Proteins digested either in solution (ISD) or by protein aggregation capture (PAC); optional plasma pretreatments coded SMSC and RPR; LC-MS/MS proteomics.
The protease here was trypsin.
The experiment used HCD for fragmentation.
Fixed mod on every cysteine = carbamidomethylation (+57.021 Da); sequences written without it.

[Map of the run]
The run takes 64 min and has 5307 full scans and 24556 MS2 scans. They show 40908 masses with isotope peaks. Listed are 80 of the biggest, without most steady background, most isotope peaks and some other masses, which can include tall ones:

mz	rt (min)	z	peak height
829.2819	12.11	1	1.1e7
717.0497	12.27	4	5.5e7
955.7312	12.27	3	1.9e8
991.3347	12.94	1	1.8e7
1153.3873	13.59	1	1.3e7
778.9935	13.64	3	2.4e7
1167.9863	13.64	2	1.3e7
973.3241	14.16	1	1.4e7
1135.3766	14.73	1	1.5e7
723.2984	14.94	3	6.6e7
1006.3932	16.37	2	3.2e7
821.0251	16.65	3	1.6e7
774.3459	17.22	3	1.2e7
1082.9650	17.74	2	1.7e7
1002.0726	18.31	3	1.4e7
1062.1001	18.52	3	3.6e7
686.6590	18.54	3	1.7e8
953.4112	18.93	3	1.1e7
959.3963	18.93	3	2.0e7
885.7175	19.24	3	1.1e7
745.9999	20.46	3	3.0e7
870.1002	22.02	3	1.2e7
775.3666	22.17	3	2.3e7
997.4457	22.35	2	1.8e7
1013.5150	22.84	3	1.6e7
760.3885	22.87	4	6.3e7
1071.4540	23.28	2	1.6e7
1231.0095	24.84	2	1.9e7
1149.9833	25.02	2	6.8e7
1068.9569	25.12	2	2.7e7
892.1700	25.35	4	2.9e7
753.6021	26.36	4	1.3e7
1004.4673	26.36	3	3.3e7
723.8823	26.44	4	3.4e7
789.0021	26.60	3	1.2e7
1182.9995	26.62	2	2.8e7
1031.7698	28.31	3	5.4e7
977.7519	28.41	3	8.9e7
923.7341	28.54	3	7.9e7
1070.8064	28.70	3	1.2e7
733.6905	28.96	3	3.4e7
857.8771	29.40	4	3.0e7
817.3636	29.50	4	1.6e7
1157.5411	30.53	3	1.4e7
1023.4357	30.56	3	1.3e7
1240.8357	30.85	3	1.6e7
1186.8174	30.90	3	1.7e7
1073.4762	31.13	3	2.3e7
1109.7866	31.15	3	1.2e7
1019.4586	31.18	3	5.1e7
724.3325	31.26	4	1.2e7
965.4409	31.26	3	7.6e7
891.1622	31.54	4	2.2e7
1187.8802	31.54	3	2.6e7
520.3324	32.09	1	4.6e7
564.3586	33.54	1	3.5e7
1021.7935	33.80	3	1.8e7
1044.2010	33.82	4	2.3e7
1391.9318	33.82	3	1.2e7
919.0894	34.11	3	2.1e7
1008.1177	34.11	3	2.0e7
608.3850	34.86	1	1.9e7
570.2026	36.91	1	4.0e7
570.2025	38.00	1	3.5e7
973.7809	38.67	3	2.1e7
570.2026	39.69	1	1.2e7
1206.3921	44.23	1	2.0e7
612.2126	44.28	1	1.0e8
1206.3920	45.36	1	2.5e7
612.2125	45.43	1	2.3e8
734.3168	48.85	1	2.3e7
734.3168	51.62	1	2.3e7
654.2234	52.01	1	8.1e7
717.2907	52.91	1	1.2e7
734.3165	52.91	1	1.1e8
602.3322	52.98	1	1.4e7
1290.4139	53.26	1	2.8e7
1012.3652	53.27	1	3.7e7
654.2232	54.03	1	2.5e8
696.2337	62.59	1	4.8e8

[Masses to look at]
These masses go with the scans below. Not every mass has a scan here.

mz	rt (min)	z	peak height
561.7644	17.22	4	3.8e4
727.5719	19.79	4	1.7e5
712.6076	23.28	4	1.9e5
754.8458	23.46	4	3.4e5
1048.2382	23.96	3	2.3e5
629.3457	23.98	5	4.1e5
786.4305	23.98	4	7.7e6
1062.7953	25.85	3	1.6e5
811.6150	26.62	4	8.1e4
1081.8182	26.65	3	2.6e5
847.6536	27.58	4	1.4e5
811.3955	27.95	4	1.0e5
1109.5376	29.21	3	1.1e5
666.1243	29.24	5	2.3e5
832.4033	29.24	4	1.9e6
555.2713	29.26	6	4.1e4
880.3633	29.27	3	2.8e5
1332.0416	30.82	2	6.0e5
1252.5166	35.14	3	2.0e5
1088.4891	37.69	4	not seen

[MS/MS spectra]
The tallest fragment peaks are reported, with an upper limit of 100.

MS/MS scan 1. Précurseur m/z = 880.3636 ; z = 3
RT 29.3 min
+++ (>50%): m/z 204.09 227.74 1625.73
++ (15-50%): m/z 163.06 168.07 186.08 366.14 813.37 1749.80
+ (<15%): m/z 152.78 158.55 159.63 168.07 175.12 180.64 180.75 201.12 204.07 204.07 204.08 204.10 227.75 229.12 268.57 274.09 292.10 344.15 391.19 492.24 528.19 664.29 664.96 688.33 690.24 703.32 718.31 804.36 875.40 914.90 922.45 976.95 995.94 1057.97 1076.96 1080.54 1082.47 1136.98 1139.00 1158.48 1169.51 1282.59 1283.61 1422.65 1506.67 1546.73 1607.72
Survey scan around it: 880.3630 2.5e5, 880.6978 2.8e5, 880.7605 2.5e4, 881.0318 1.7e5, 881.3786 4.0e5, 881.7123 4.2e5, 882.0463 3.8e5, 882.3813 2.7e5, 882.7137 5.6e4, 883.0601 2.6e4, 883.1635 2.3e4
Potential peptides:
  DLDLSCNITTDR with an N-glycan of about 1216 Da, composition not settled | 90%
Peak labels: HexNAc-2H2O at 168.07, y1 at 175.12, HexNAc-H2O at 186.08, a2 at 201.12, HexNAc at 204.09, b2 at 229.12, b3 at 344.15, HexHexNAc at 366.14, y3 at 391.19, y4 at 492.24, Hex2HexNAc at 528.19, Y3³⁺ at 664.29, Y4³⁺ at 718.31, Y1²⁺ at 813.37, Y2²⁺ at 914.90, Y3²⁺ at 995.94, Y4²⁺ at 1076.96, Y0 at 1422.65, Y1 at 1625.73

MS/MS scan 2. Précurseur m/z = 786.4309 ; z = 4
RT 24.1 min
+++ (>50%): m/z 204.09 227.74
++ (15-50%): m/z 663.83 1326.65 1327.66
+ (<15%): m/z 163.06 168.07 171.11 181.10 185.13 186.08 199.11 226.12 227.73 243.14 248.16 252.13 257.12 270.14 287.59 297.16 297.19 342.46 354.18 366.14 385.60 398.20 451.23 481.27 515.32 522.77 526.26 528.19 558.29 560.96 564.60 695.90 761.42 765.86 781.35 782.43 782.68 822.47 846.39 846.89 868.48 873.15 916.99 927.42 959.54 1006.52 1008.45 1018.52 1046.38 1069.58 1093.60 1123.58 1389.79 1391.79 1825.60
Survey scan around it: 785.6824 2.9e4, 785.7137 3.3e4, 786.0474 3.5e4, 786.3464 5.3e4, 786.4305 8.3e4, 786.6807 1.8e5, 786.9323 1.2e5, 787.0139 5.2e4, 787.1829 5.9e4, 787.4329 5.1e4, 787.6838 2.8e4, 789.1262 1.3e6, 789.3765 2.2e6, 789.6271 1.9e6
Potential peptides:
  TPAQQPGPTKPSPQQPIPAKPQPQQPVATK | 90%
Peak labels: a2 at 171.11, b2-H2O at 181.10, b2 at 199.11, y2 at 248.16, b3-H2O at 252.13, b3 at 270.14, b4 at 398.20, y5 at 515.32, b5 at 526.26, y8 at 868.48, y25³⁺ at 873.15, b18-H2O²⁺ at 916.99, b10 at 1006.52, y10 at 1093.60, y13 at 1389.79

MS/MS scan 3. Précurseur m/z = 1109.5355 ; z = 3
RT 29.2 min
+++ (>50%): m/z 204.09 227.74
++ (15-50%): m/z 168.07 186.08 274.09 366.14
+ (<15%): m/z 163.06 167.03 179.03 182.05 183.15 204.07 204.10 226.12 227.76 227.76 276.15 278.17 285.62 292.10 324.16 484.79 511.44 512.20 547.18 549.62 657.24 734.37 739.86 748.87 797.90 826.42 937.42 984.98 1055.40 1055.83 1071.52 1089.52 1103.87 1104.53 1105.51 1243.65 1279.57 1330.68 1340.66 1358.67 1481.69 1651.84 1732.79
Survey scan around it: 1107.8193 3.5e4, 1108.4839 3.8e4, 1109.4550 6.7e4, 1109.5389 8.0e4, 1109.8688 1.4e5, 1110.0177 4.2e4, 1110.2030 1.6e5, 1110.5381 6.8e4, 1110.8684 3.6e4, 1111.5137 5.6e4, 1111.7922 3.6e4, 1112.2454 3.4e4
Potential peptides:
  RLAEAPSCSVSISHVGPIADSSPAGSSSQSQEK | 90%
Peak labels: y2 at 276.15, b14-NH3²⁺ at 739.86, b15²⁺ at 797.90, b16²⁺ at 826.42, y9 at 937.42, y20²⁺ at 984.98, b10 at 1071.52, parent-NH3³⁺ at 1103.87, y11 at 1105.51, y13 at 1279.57, a13 at 1330.68, b13-H2O at 1340.66, b13 at 1358.67, b16 at 1651.84, y18 at 1732.79

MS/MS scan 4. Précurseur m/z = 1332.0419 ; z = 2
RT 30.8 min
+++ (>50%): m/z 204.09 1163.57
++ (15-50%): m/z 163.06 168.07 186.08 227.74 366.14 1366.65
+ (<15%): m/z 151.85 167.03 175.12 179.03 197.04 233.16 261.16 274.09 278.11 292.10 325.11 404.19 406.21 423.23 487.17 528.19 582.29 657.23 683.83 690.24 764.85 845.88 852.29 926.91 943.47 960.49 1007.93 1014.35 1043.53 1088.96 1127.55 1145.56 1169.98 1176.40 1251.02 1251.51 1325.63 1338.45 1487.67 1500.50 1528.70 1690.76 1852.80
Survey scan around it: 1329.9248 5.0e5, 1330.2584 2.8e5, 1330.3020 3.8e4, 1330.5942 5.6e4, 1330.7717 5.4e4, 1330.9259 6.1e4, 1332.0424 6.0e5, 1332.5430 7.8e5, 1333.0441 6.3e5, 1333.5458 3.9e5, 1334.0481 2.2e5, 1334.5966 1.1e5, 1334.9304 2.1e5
Potential peptides:
  FLYNFTR with an N-glycan of about 1703 Da, composition not settled | 90%
Peak labels: HexNAc-2H2O at 168.07, y1 at 175.12, HexNAc-H2O at 186.08, HexNAc at 204.09, a2 at 233.16, b2 at 261.16, int. YN at 278.11, HexHexNAc at 366.14, b3-H2O at 406.21, y3 at 423.23, Hex2HexNAc at 528.19, Y1²⁺ at 582.29, Y2²⁺ at 683.83, Y3²⁺ at 764.85, Y4²⁺ at 845.88, Y5²⁺ at 926.91, Y0 at 960.49, Y1 at 1163.57, Y2 at 1366.65, Y3 at 1528.70, Y4 at 1690.76, Y5 at 1852.80

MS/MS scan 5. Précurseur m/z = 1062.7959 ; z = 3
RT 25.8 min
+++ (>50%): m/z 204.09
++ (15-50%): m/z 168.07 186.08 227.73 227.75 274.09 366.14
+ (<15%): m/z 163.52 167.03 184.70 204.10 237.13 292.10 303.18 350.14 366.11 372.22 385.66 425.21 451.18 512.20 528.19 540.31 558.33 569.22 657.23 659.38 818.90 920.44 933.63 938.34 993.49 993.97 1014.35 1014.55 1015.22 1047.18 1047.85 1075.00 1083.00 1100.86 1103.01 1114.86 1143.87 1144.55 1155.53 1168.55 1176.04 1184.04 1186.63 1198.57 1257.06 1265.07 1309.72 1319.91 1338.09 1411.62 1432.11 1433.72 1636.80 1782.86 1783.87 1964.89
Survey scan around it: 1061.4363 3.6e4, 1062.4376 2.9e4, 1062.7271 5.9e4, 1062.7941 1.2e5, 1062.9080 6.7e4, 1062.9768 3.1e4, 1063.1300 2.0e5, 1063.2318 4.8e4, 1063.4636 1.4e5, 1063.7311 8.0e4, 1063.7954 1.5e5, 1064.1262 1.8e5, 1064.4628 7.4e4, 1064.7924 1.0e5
Potential peptides:
  YTADPNITSVGPAK, glycosylated (about 1753 Da of glycan, composition uncertain) | 90%
Peak labels: HexNAc-2H2O at 168.07, HexNAc-H2O at 186.08, HexNAc at 204.09, HexHexNAc at 366.14, y4 at 372.22, b4 at 451.18, HexHexNAcFuc at 512.20, Hex2HexNAc at 528.19, y6-H2O at 540.31, y6 at 558.33, y7 at 659.38, Y1²⁺ at 818.90, Y2²⁺ at 920.44, Y2+Fuc²⁺ at 993.49, b12-H2O at 1198.57, Y0 at 1433.72, Y1 at 1636.80, Y1+Fuc at 1782.86, Y1+Fuc iso1 at 1783.87

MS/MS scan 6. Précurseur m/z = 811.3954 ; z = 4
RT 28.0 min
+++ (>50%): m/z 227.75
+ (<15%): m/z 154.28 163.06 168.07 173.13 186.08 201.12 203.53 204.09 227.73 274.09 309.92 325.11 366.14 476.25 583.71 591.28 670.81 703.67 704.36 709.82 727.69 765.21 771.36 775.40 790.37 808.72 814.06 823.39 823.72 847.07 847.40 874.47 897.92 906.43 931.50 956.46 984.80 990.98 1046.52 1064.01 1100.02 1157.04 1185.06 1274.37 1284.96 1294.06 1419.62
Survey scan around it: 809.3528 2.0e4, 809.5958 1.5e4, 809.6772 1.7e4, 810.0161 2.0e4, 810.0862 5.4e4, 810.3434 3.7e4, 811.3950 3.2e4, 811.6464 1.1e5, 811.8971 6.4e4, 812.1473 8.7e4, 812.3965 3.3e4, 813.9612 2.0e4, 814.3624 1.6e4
Potential peptides:
  VTGLGNGPQHAQGHGQGAGSVSQAN[Deamidated]GVAIDPTMK | 65%
  VTGLGN[Deamidated]GPQHAQGHGQGAGSVSQANGVAIDPTMK | 15%
Localization is not certain.
Peak labels for the first candidate: a2 at 173.13, b2 at 201.12, y4 at 476.25, y5 at 591.28, y6 at 704.36, b25³⁺ at 771.36, y7 at 775.40, b26³⁺ at 790.37, b27³⁺ at 823.39, b27³⁺ iso1 at 823.72, b28³⁺ at 847.07, y8 at 874.47, b20-NH3²⁺ at 897.92, b20²⁺ at 906.43, y9 at 931.50, b22-NH3²⁺ at 990.98, y10 at 1046.52, b26²⁺ at 1185.06

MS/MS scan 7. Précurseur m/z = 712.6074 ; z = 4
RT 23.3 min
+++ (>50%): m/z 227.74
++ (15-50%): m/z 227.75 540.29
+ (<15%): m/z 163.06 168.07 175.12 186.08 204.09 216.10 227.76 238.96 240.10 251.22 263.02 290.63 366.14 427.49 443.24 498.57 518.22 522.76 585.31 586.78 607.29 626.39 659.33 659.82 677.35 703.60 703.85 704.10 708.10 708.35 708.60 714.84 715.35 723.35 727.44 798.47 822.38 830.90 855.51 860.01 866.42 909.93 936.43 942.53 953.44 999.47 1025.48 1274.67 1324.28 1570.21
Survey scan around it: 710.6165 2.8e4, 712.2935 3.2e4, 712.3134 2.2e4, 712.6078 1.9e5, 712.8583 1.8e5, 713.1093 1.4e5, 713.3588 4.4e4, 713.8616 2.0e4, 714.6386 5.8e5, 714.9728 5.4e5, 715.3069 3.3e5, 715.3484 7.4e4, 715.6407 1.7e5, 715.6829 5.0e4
Potential peptides:
  KVLDGLTAGSSSASQQQQQQQHPPGNR | 99%
Peak labels: y1 at 175.12, int. AGS at 216.10, y4 at 443.24, y9-NH3²⁺ at 522.76, y5 at 540.29, b13-H2O²⁺ at 585.31, y10-NH3²⁺ at 586.78, b6 at 626.39, y11²⁺ at 659.33, y11²⁺ iso1 at 659.82, y6 at 677.35, parent-H2O⁴⁺ at 708.10, parent-NH3⁴⁺ at 708.35, parent-NH3⁴⁺ iso1 at 708.60, y12-NH3²⁺ at 714.84, y12-NH3²⁺ iso1 at 715.35, y12²⁺ at 723.35, b7 at 727.44, b8 at 798.47, y14²⁺ at 830.90, y15²⁺ at 866.42, y16²⁺ at 909.93, b10 at 942.53, y19²⁺ at 1025.48, b14 at 1274.67

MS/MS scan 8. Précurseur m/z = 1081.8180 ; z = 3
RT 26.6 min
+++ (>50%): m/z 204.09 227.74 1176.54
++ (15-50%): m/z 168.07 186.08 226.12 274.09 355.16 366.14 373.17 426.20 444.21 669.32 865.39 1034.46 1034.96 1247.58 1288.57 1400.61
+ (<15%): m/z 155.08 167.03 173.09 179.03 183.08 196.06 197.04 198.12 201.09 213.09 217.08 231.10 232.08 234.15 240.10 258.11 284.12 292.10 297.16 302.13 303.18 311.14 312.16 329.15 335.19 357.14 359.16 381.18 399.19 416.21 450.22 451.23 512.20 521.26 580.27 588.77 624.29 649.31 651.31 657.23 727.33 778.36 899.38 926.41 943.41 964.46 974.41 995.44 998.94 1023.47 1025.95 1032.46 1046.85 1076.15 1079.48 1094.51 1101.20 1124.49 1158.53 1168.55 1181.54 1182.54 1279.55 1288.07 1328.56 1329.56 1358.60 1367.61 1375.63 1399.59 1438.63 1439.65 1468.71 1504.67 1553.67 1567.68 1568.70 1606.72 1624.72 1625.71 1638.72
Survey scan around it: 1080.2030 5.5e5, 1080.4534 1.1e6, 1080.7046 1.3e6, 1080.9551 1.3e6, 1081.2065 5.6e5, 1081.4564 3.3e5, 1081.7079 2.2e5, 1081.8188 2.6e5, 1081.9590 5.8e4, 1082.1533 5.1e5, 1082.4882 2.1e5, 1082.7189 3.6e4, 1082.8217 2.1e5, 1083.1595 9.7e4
Potential peptides:
  ATEAAPQPQEASGEAEATEQAPDVSEQADTSK | 99%
Peak labels: b2-H2O at 155.08, b2 at 173.09, int. EA-H2O at 183.08, int. PQ-CO at 198.12, int. EA at 201.09, int. PD at 213.09, int. SE at 217.08, int. PQ at 226.12, int. TE at 231.10, y2 at 234.15, int. QE-H2O at 240.10, int. QE at 258.11, b3-H2O at 284.12, int. APQ at 297.16, b3 at 302.13, int. QEA-H2O at 311.14, int. PDV at 312.16, int. QEA at 329.15, y3 at 335.19, b4-H2O at 355.16, int. TEQ at 359.16, b4 at 373.17, int. PDVS at 399.19, a5 at 416.21, b5-H2O at 426.20, b5 at 444.21, y4 at 450.22, int. PQPQ at 451.23, y5 at 521.26, int. PQPQE at 580.27, y11²⁺ at 588.77, y12²⁺ at 624.29, y6 at 649.31, b7-H2O at 651.31, b7 at 669.32, y7 at 778.36, y8 at 865.39, y9 at 964.46, b10 at 1023.47, parent-NH3³⁺ at 1076.15, y10 at 1079.48, b11 at 1094.51, y11-H2O at 1158.53, y11 at 1176.54, b12 at 1181.54, b12 iso1 at 1182.54, y12 at 1247.58, y25-NH3²⁺ at 1279.55, y25²⁺ at 1288.07, y25²⁺ iso1 at 1288.57, y13-NH3 at 1358.60, b14 at 1367.61, y13 at 1375.63, y27²⁺ at 1400.61, b15 at 1438.63, y14 at 1504.67, b16 at 1567.68, b16 iso1 at 1568.70, b17 at 1638.72

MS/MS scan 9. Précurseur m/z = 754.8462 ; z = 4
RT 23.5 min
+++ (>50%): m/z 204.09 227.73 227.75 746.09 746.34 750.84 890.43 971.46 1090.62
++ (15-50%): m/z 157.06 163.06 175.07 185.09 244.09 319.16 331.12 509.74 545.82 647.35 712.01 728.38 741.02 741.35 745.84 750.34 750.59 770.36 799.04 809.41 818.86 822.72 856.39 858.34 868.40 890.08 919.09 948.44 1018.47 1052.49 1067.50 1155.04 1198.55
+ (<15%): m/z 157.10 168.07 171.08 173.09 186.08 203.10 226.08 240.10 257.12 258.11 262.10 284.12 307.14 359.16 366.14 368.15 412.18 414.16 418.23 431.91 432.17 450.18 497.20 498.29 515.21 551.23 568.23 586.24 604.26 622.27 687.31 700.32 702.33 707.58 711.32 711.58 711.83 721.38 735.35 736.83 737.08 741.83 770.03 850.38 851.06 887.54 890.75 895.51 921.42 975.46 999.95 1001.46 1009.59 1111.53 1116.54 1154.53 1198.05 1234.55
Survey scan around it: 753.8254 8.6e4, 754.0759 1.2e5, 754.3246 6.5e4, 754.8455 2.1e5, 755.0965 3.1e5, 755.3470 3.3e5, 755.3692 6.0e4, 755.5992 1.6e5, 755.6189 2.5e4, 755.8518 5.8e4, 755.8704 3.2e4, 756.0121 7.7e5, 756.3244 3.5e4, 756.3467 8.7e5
Potential peptides:
  SSSSTTASSSPSTIVHGAHSEPADSTEVGDK | 99%
Peak labels: b2-H2O at 157.06, b2 at 175.07, b3-H2O at 244.09, b3 at 262.10, int. PAD at 284.12, y3 at 319.16, b4-H2O at 331.12, int. SSSP at 359.16, y4 at 418.23, b5-H2O at 432.17, b5 at 450.18, int. PSTIV at 498.29, y10²⁺ at 509.74, b6 at 551.23, b7-H2O at 604.26, b7 at 622.27, y21³⁺ at 712.01, y7 at 735.35, y22³⁺ at 741.02, y22³⁺ iso1 at 741.35, y15²⁺ at 750.34, parent-NH3⁴⁺ at 750.59, parent-NH3⁴⁺ iso1 at 750.84, y23³⁺ at 770.03, y23³⁺ iso1 at 770.36, y24³⁺ at 799.04, y16²⁺ at 818.86, y25³⁺ at 822.72, y8 at 850.38, y26³⁺ at 856.39, y17²⁺ at 868.40, y27³⁺ at 890.08, y9 at 921.42, y19²⁺ at 975.46, b21²⁺ at 999.95, y10 at 1018.47, y21²⁺ at 1067.50, y23²⁺ at 1154.53, y23²⁺ iso1 at 1155.04, y24²⁺ at 1198.05, y24²⁺ iso1 at 1198.55, y12 at 1234.55

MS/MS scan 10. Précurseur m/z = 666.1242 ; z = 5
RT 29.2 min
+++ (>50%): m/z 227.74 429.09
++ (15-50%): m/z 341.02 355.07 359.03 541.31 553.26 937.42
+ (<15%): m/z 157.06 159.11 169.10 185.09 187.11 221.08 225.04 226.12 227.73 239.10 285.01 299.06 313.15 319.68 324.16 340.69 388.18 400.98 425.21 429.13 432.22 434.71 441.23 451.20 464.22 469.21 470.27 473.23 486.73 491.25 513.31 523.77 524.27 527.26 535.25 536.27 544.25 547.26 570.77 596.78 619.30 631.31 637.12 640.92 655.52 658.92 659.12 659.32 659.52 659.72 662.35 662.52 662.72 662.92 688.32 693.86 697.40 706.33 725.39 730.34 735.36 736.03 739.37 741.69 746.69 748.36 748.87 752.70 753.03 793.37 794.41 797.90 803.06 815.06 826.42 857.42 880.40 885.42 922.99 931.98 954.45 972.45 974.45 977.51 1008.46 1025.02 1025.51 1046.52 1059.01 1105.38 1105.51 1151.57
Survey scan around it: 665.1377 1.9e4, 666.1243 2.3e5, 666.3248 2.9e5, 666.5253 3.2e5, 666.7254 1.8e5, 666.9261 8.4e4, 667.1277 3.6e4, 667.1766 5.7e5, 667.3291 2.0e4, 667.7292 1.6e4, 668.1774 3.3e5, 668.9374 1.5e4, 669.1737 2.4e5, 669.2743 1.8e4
The same neutral mass as scan 3, at another charge and at about the same time. Recurring here: scan 3's b15²⁺, b16²⁺, y9 and y11.
Potential peptides:
  RLAEAPSCSVSISHVGPIADSSPAGSSSQSQEK | 99%
Peak labels: int. PAG at 226.12, int. SPAG at 313.15, b6²⁺ at 319.68, int. SHV at 324.16, y7-H2O²⁺ at 388.18, y9²⁺ at 469.21, b4 at 470.27, b9²⁺ at 486.73, y4 at 491.25, a5 at 513.31, b10-H2O²⁺ at 527.26, b10²⁺ at 536.27, b5 at 541.31, y11-H2O²⁺ at 544.25, y11²⁺ at 553.26, b11-H2O²⁺ at 570.77, y12²⁺ at 596.78, y5 at 619.30, parent-H2O⁵⁺ at 662.52, parent-NH3⁵⁺ at 662.72, parent-NH3⁵⁺ iso1 at 662.92, y6-H2O at 688.32, a7 at 697.40, y6 at 706.33, b7 at 725.39, b14-H2O²⁺ at 739.37, y23³⁺ at 752.70, y23³⁺ iso1 at 753.03, y7 at 793.37, b15²⁺ at 797.90, b16²⁺ at 826.42, a8 at 857.42, y8 at 880.40, b8 at 885.42, y9 at 937.42, b9-H2O at 954.45, b9 at 972.45, y10 at 1008.46, b21-H2O²⁺ at 1059.01, y11 at 1105.51, b23-NH3²⁺ at 1151.57

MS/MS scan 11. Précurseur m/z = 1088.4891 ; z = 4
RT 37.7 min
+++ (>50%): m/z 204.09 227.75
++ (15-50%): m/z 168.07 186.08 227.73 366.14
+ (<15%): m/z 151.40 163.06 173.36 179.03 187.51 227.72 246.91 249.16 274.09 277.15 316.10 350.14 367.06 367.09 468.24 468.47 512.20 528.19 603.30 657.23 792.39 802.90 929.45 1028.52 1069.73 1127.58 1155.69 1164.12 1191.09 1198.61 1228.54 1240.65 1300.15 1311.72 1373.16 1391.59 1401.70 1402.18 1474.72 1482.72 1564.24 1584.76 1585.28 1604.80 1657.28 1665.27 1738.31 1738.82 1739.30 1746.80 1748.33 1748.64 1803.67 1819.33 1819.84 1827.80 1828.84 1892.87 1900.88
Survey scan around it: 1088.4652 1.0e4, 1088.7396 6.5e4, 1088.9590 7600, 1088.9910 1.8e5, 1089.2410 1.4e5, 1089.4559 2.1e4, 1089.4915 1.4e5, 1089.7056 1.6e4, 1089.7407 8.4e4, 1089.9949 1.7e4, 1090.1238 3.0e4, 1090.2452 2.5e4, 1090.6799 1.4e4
Potential peptides:
  YIITWDHVVALSNESTVTGYK with an N-glycan of about 1955 Da, composition not settled | 90%
Peak labels: HexNAc-2H2O at 168.07, HexNAc-H2O at 186.08, HexNAc at 204.09, a2 at 249.16, NeuAc-H2O at 274.09, b2 at 277.15, HexHexNAc at 366.14, y4 at 468.24, Hex2HexNAc at 528.19, HexHexNAcNeuAc at 657.23, b6 at 792.39, y15²⁺ at 802.90, b7 at 929.45, b8 at 1028.52, b9 at 1127.58, b10 at 1198.61, Y1²⁺ at 1300.15, b11 at 1311.72, Y2²⁺ at 1401.70, Y3²⁺ at 1482.72, y15 at 1604.80

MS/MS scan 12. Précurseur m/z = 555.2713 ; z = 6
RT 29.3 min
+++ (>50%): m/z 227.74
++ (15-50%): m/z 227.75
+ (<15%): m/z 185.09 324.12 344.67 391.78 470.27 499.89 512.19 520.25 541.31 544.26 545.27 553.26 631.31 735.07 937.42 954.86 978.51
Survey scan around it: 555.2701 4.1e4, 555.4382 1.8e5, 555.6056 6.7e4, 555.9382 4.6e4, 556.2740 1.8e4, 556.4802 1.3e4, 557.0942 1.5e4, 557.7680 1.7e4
Same neutral mass as scan 10, at another charge and at about the same time. Recurring here: that scan's b4, b5, y9 and y11²⁺.
Potential peptides:
  RLAEAPSCSVSISHVGPIADSSPAGSSSQSQEK | 60%
Peak labels: y6-H2O²⁺ at 344.67, b4 at 470.27, b5 at 541.31, y11-H2O²⁺ at 544.26, y11²⁺ at 553.26, y9 at 937.42

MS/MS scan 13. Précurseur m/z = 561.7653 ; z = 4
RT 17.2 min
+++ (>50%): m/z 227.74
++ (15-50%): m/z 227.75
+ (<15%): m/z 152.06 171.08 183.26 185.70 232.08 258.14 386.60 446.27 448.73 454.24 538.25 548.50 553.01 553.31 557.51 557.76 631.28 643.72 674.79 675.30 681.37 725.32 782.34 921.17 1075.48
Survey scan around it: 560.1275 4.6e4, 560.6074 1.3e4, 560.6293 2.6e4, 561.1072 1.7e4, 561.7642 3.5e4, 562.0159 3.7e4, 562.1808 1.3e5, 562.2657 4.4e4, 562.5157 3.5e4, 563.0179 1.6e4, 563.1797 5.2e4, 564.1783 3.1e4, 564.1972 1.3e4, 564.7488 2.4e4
Potential peptides:
  RPEAVQNTSADPSEDQKDEK | 90%
Peak labels: y2-H2O at 258.14, b8²⁺ at 448.73, b4 at 454.24, y9²⁺ at 538.25, b5 at 553.31, parent-NH3⁴⁺ at 557.51, parent-NH3⁴⁺ iso1 at 557.76, y11²⁺ at 631.28, y12²⁺ at 674.79, y12²⁺ iso1 at 675.30, b6 at 681.37, y13²⁺ at 725.32, y14²⁺ at 782.34, y9 at 1075.48

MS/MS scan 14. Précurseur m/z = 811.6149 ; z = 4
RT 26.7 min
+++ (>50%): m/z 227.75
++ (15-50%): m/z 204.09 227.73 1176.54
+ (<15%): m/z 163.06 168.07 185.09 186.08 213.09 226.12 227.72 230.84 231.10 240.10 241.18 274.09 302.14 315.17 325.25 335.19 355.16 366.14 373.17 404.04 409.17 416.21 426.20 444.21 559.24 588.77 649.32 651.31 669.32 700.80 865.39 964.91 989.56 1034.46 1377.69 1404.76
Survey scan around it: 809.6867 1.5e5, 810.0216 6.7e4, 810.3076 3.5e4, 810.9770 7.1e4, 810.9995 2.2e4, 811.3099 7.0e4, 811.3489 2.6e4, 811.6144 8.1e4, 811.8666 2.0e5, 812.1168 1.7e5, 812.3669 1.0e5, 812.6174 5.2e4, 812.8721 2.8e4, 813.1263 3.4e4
The same neutral mass as scan 8, at another charge and at about the same time. The peaks in common include that scan's b4, b5, b7, y3, y6, y8, y11 and y11²⁺.
Potential peptides:
  ATEAAPQPQEASGEAEATEQAPDVSEQADTSK | 90%
Peak labels: b3 at 302.14, y3 at 335.19, b4-H2O at 355.16, b4 at 373.17, a5 at 416.21, b5-H2O at 426.20, b5 at 444.21, y11²⁺ at 588.77, y6 at 649.32, b7-H2O at 651.31, b7 at 669.32, y8 at 865.39, y11 at 1176.54

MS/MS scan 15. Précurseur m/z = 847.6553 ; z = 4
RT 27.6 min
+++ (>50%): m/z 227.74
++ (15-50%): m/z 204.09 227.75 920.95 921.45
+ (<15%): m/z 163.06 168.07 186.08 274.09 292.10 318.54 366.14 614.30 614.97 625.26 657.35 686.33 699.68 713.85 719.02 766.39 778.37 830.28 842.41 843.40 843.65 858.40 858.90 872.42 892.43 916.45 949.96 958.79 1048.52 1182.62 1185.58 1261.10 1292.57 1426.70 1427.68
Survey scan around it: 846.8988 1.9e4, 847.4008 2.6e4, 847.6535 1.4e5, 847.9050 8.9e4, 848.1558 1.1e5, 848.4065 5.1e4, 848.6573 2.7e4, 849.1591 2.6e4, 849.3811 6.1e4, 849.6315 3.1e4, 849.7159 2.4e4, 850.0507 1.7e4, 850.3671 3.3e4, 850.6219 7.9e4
Potential peptides:
  GNDGAVGAAGPP[Oxidation]GPTGPTGPP[Oxidation]GFP[Oxidation]GAAGAKGEAGP[Oxidation]QGAR | 30%
Peak labels: y20³⁺ at 614.30, b8-NH3 at 625.26, y16²⁺ at 713.85, parent-NH3⁴⁺ at 843.40, parent-NH3⁴⁺ iso1 at 843.65, y9 at 858.40, y19²⁺ at 872.42, y30³⁺ at 892.43, y20²⁺ at 920.95, y20²⁺ iso1 at 921.45, y33³⁺ at 958.79, y23²⁺ at 1048.52, y13 at 1185.58, y28²⁺ at 1261.10, b16 at 1292.57, y16 at 1426.70

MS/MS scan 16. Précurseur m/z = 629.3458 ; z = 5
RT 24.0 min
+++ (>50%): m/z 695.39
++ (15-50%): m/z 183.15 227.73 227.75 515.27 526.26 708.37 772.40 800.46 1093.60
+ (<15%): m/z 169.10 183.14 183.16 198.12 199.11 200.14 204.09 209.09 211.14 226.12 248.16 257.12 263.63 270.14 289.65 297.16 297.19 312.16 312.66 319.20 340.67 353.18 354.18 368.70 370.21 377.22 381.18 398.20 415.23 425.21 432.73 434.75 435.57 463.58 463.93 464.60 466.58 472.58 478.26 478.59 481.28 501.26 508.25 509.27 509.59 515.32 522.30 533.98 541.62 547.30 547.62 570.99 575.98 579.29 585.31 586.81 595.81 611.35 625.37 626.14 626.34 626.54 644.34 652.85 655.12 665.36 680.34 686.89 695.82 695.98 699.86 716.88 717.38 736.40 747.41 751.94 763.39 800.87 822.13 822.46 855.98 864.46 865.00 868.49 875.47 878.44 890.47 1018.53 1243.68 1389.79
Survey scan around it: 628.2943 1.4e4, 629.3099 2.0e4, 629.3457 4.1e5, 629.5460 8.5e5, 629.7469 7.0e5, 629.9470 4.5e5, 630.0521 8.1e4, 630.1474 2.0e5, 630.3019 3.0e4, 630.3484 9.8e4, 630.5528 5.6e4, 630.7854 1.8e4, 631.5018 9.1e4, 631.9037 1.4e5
The same neutral mass as scan 2, at another charge and at about the same time. Recurring here: that scan's b3, b4, b5, y2, y5, y8, y10 and y13.
Potential peptides:
  TPAQQPGPTKPSPQQPIPAKPQPQQPVATK | 99%
Peak labels: int. PA at 169.10, int. PI-CO at 183.15, int. QP-CO at 198.12, b2 at 199.11, int. AK at 200.14, int. PI at 211.14, int. QP at 226.12, y2 at 248.16, int. QQ at 257.12, b3 at 270.14, int. PAQ at 297.16, int. PAK at 297.19, y3 at 319.20, int. PGPT at 353.18, int. QQP at 354.18, a4 at 370.21, y7-H2O²⁺ at 377.22, b4-NH3 at 381.18, b4 at 398.20, int. PAQQ at 425.21, y8²⁺ at 434.75, y13³⁺ at 463.93, int. PGPTK at 481.28, b5-H2O at 508.25, y5 at 515.32, int. PAKPQ at 522.30, b5 at 526.26, y15³⁺ at 533.98, y10²⁺ at 547.30, int. PQPQQ at 579.29, b12-H2O²⁺ at 586.81, b12²⁺ at 595.81, y11²⁺ at 611.35, y6-H2O at 625.37, b13²⁺ at 644.34, b7 at 680.34, y13²⁺ at 695.39, b14-NH3²⁺ at 699.86, b14²⁺ at 708.37, y14²⁺ at 751.94, b15-H2O²⁺ at 763.39, b15²⁺ at 772.40, y15²⁺ at 800.46, y16-NH3²⁺ at 855.98, y8 at 868.49, b9 at 878.44, y10 at 1093.60, y13 at 1389.79

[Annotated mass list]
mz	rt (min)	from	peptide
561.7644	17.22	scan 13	RPEAVQNTSADPSEDQKDEK
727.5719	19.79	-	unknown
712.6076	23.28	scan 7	KVLDGLTAGSSSASQQQQQQQHPPGNR
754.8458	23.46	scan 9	SSSSTTASSSPSTIVHGAHSEPADSTEVGDK
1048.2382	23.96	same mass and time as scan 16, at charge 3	TPAQQPGPTKPSPQQPIPAKPQPQQPVATK
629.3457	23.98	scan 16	TPAQQPGPTKPSPQQPIPAKPQPQQPVATK
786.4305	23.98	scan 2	TPAQQPGPTKPSPQQPIPAKPQPQQPVATK
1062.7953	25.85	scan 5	YTADPNITSVGPAK carrying about 1753 Da of N-glycan of unsettled composition
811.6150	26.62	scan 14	ATEAAPQPQEASGEAEATEQAPDVSEQADTSK
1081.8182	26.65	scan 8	ATEAAPQPQEASGEAEATEQAPDVSEQADTSK
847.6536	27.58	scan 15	GNDGAVGAAGPP[Oxidation]GPTGPTGPP[Oxidation]GFP[Oxidation]GAAGAKGEAGP[Oxidation]QGAR (only a guess)
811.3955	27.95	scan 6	VTGLGNGPQHAQGHGQGAGSVSQAN[Deamidated]GVAIDPTMK (uncertain)
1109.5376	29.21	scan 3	RLAEAPSCSVSISHVGPIADSSPAGSSSQSQEK
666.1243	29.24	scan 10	RLAEAPSCSVSISHVGPIADSSPAGSSSQSQEK
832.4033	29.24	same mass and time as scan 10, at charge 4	RLAEAPSCSVSISHVGPIADSSPAGSSSQSQEK
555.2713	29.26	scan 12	RLAEAPSCSVSISHVGPIADSSPAGSSSQSQEK (uncertain)
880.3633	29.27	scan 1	DLDLSCNITTDR plus an N-glycan near 1216 Da; its composition is open
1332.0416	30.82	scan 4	FLYNFTR plus an N-glycan near 1703 Da; its composition is open
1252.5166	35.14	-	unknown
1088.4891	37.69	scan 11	YIITWDHVVALSNESTVTGYK, glycosylated (about 1955 Da of glycan, composition uncertain)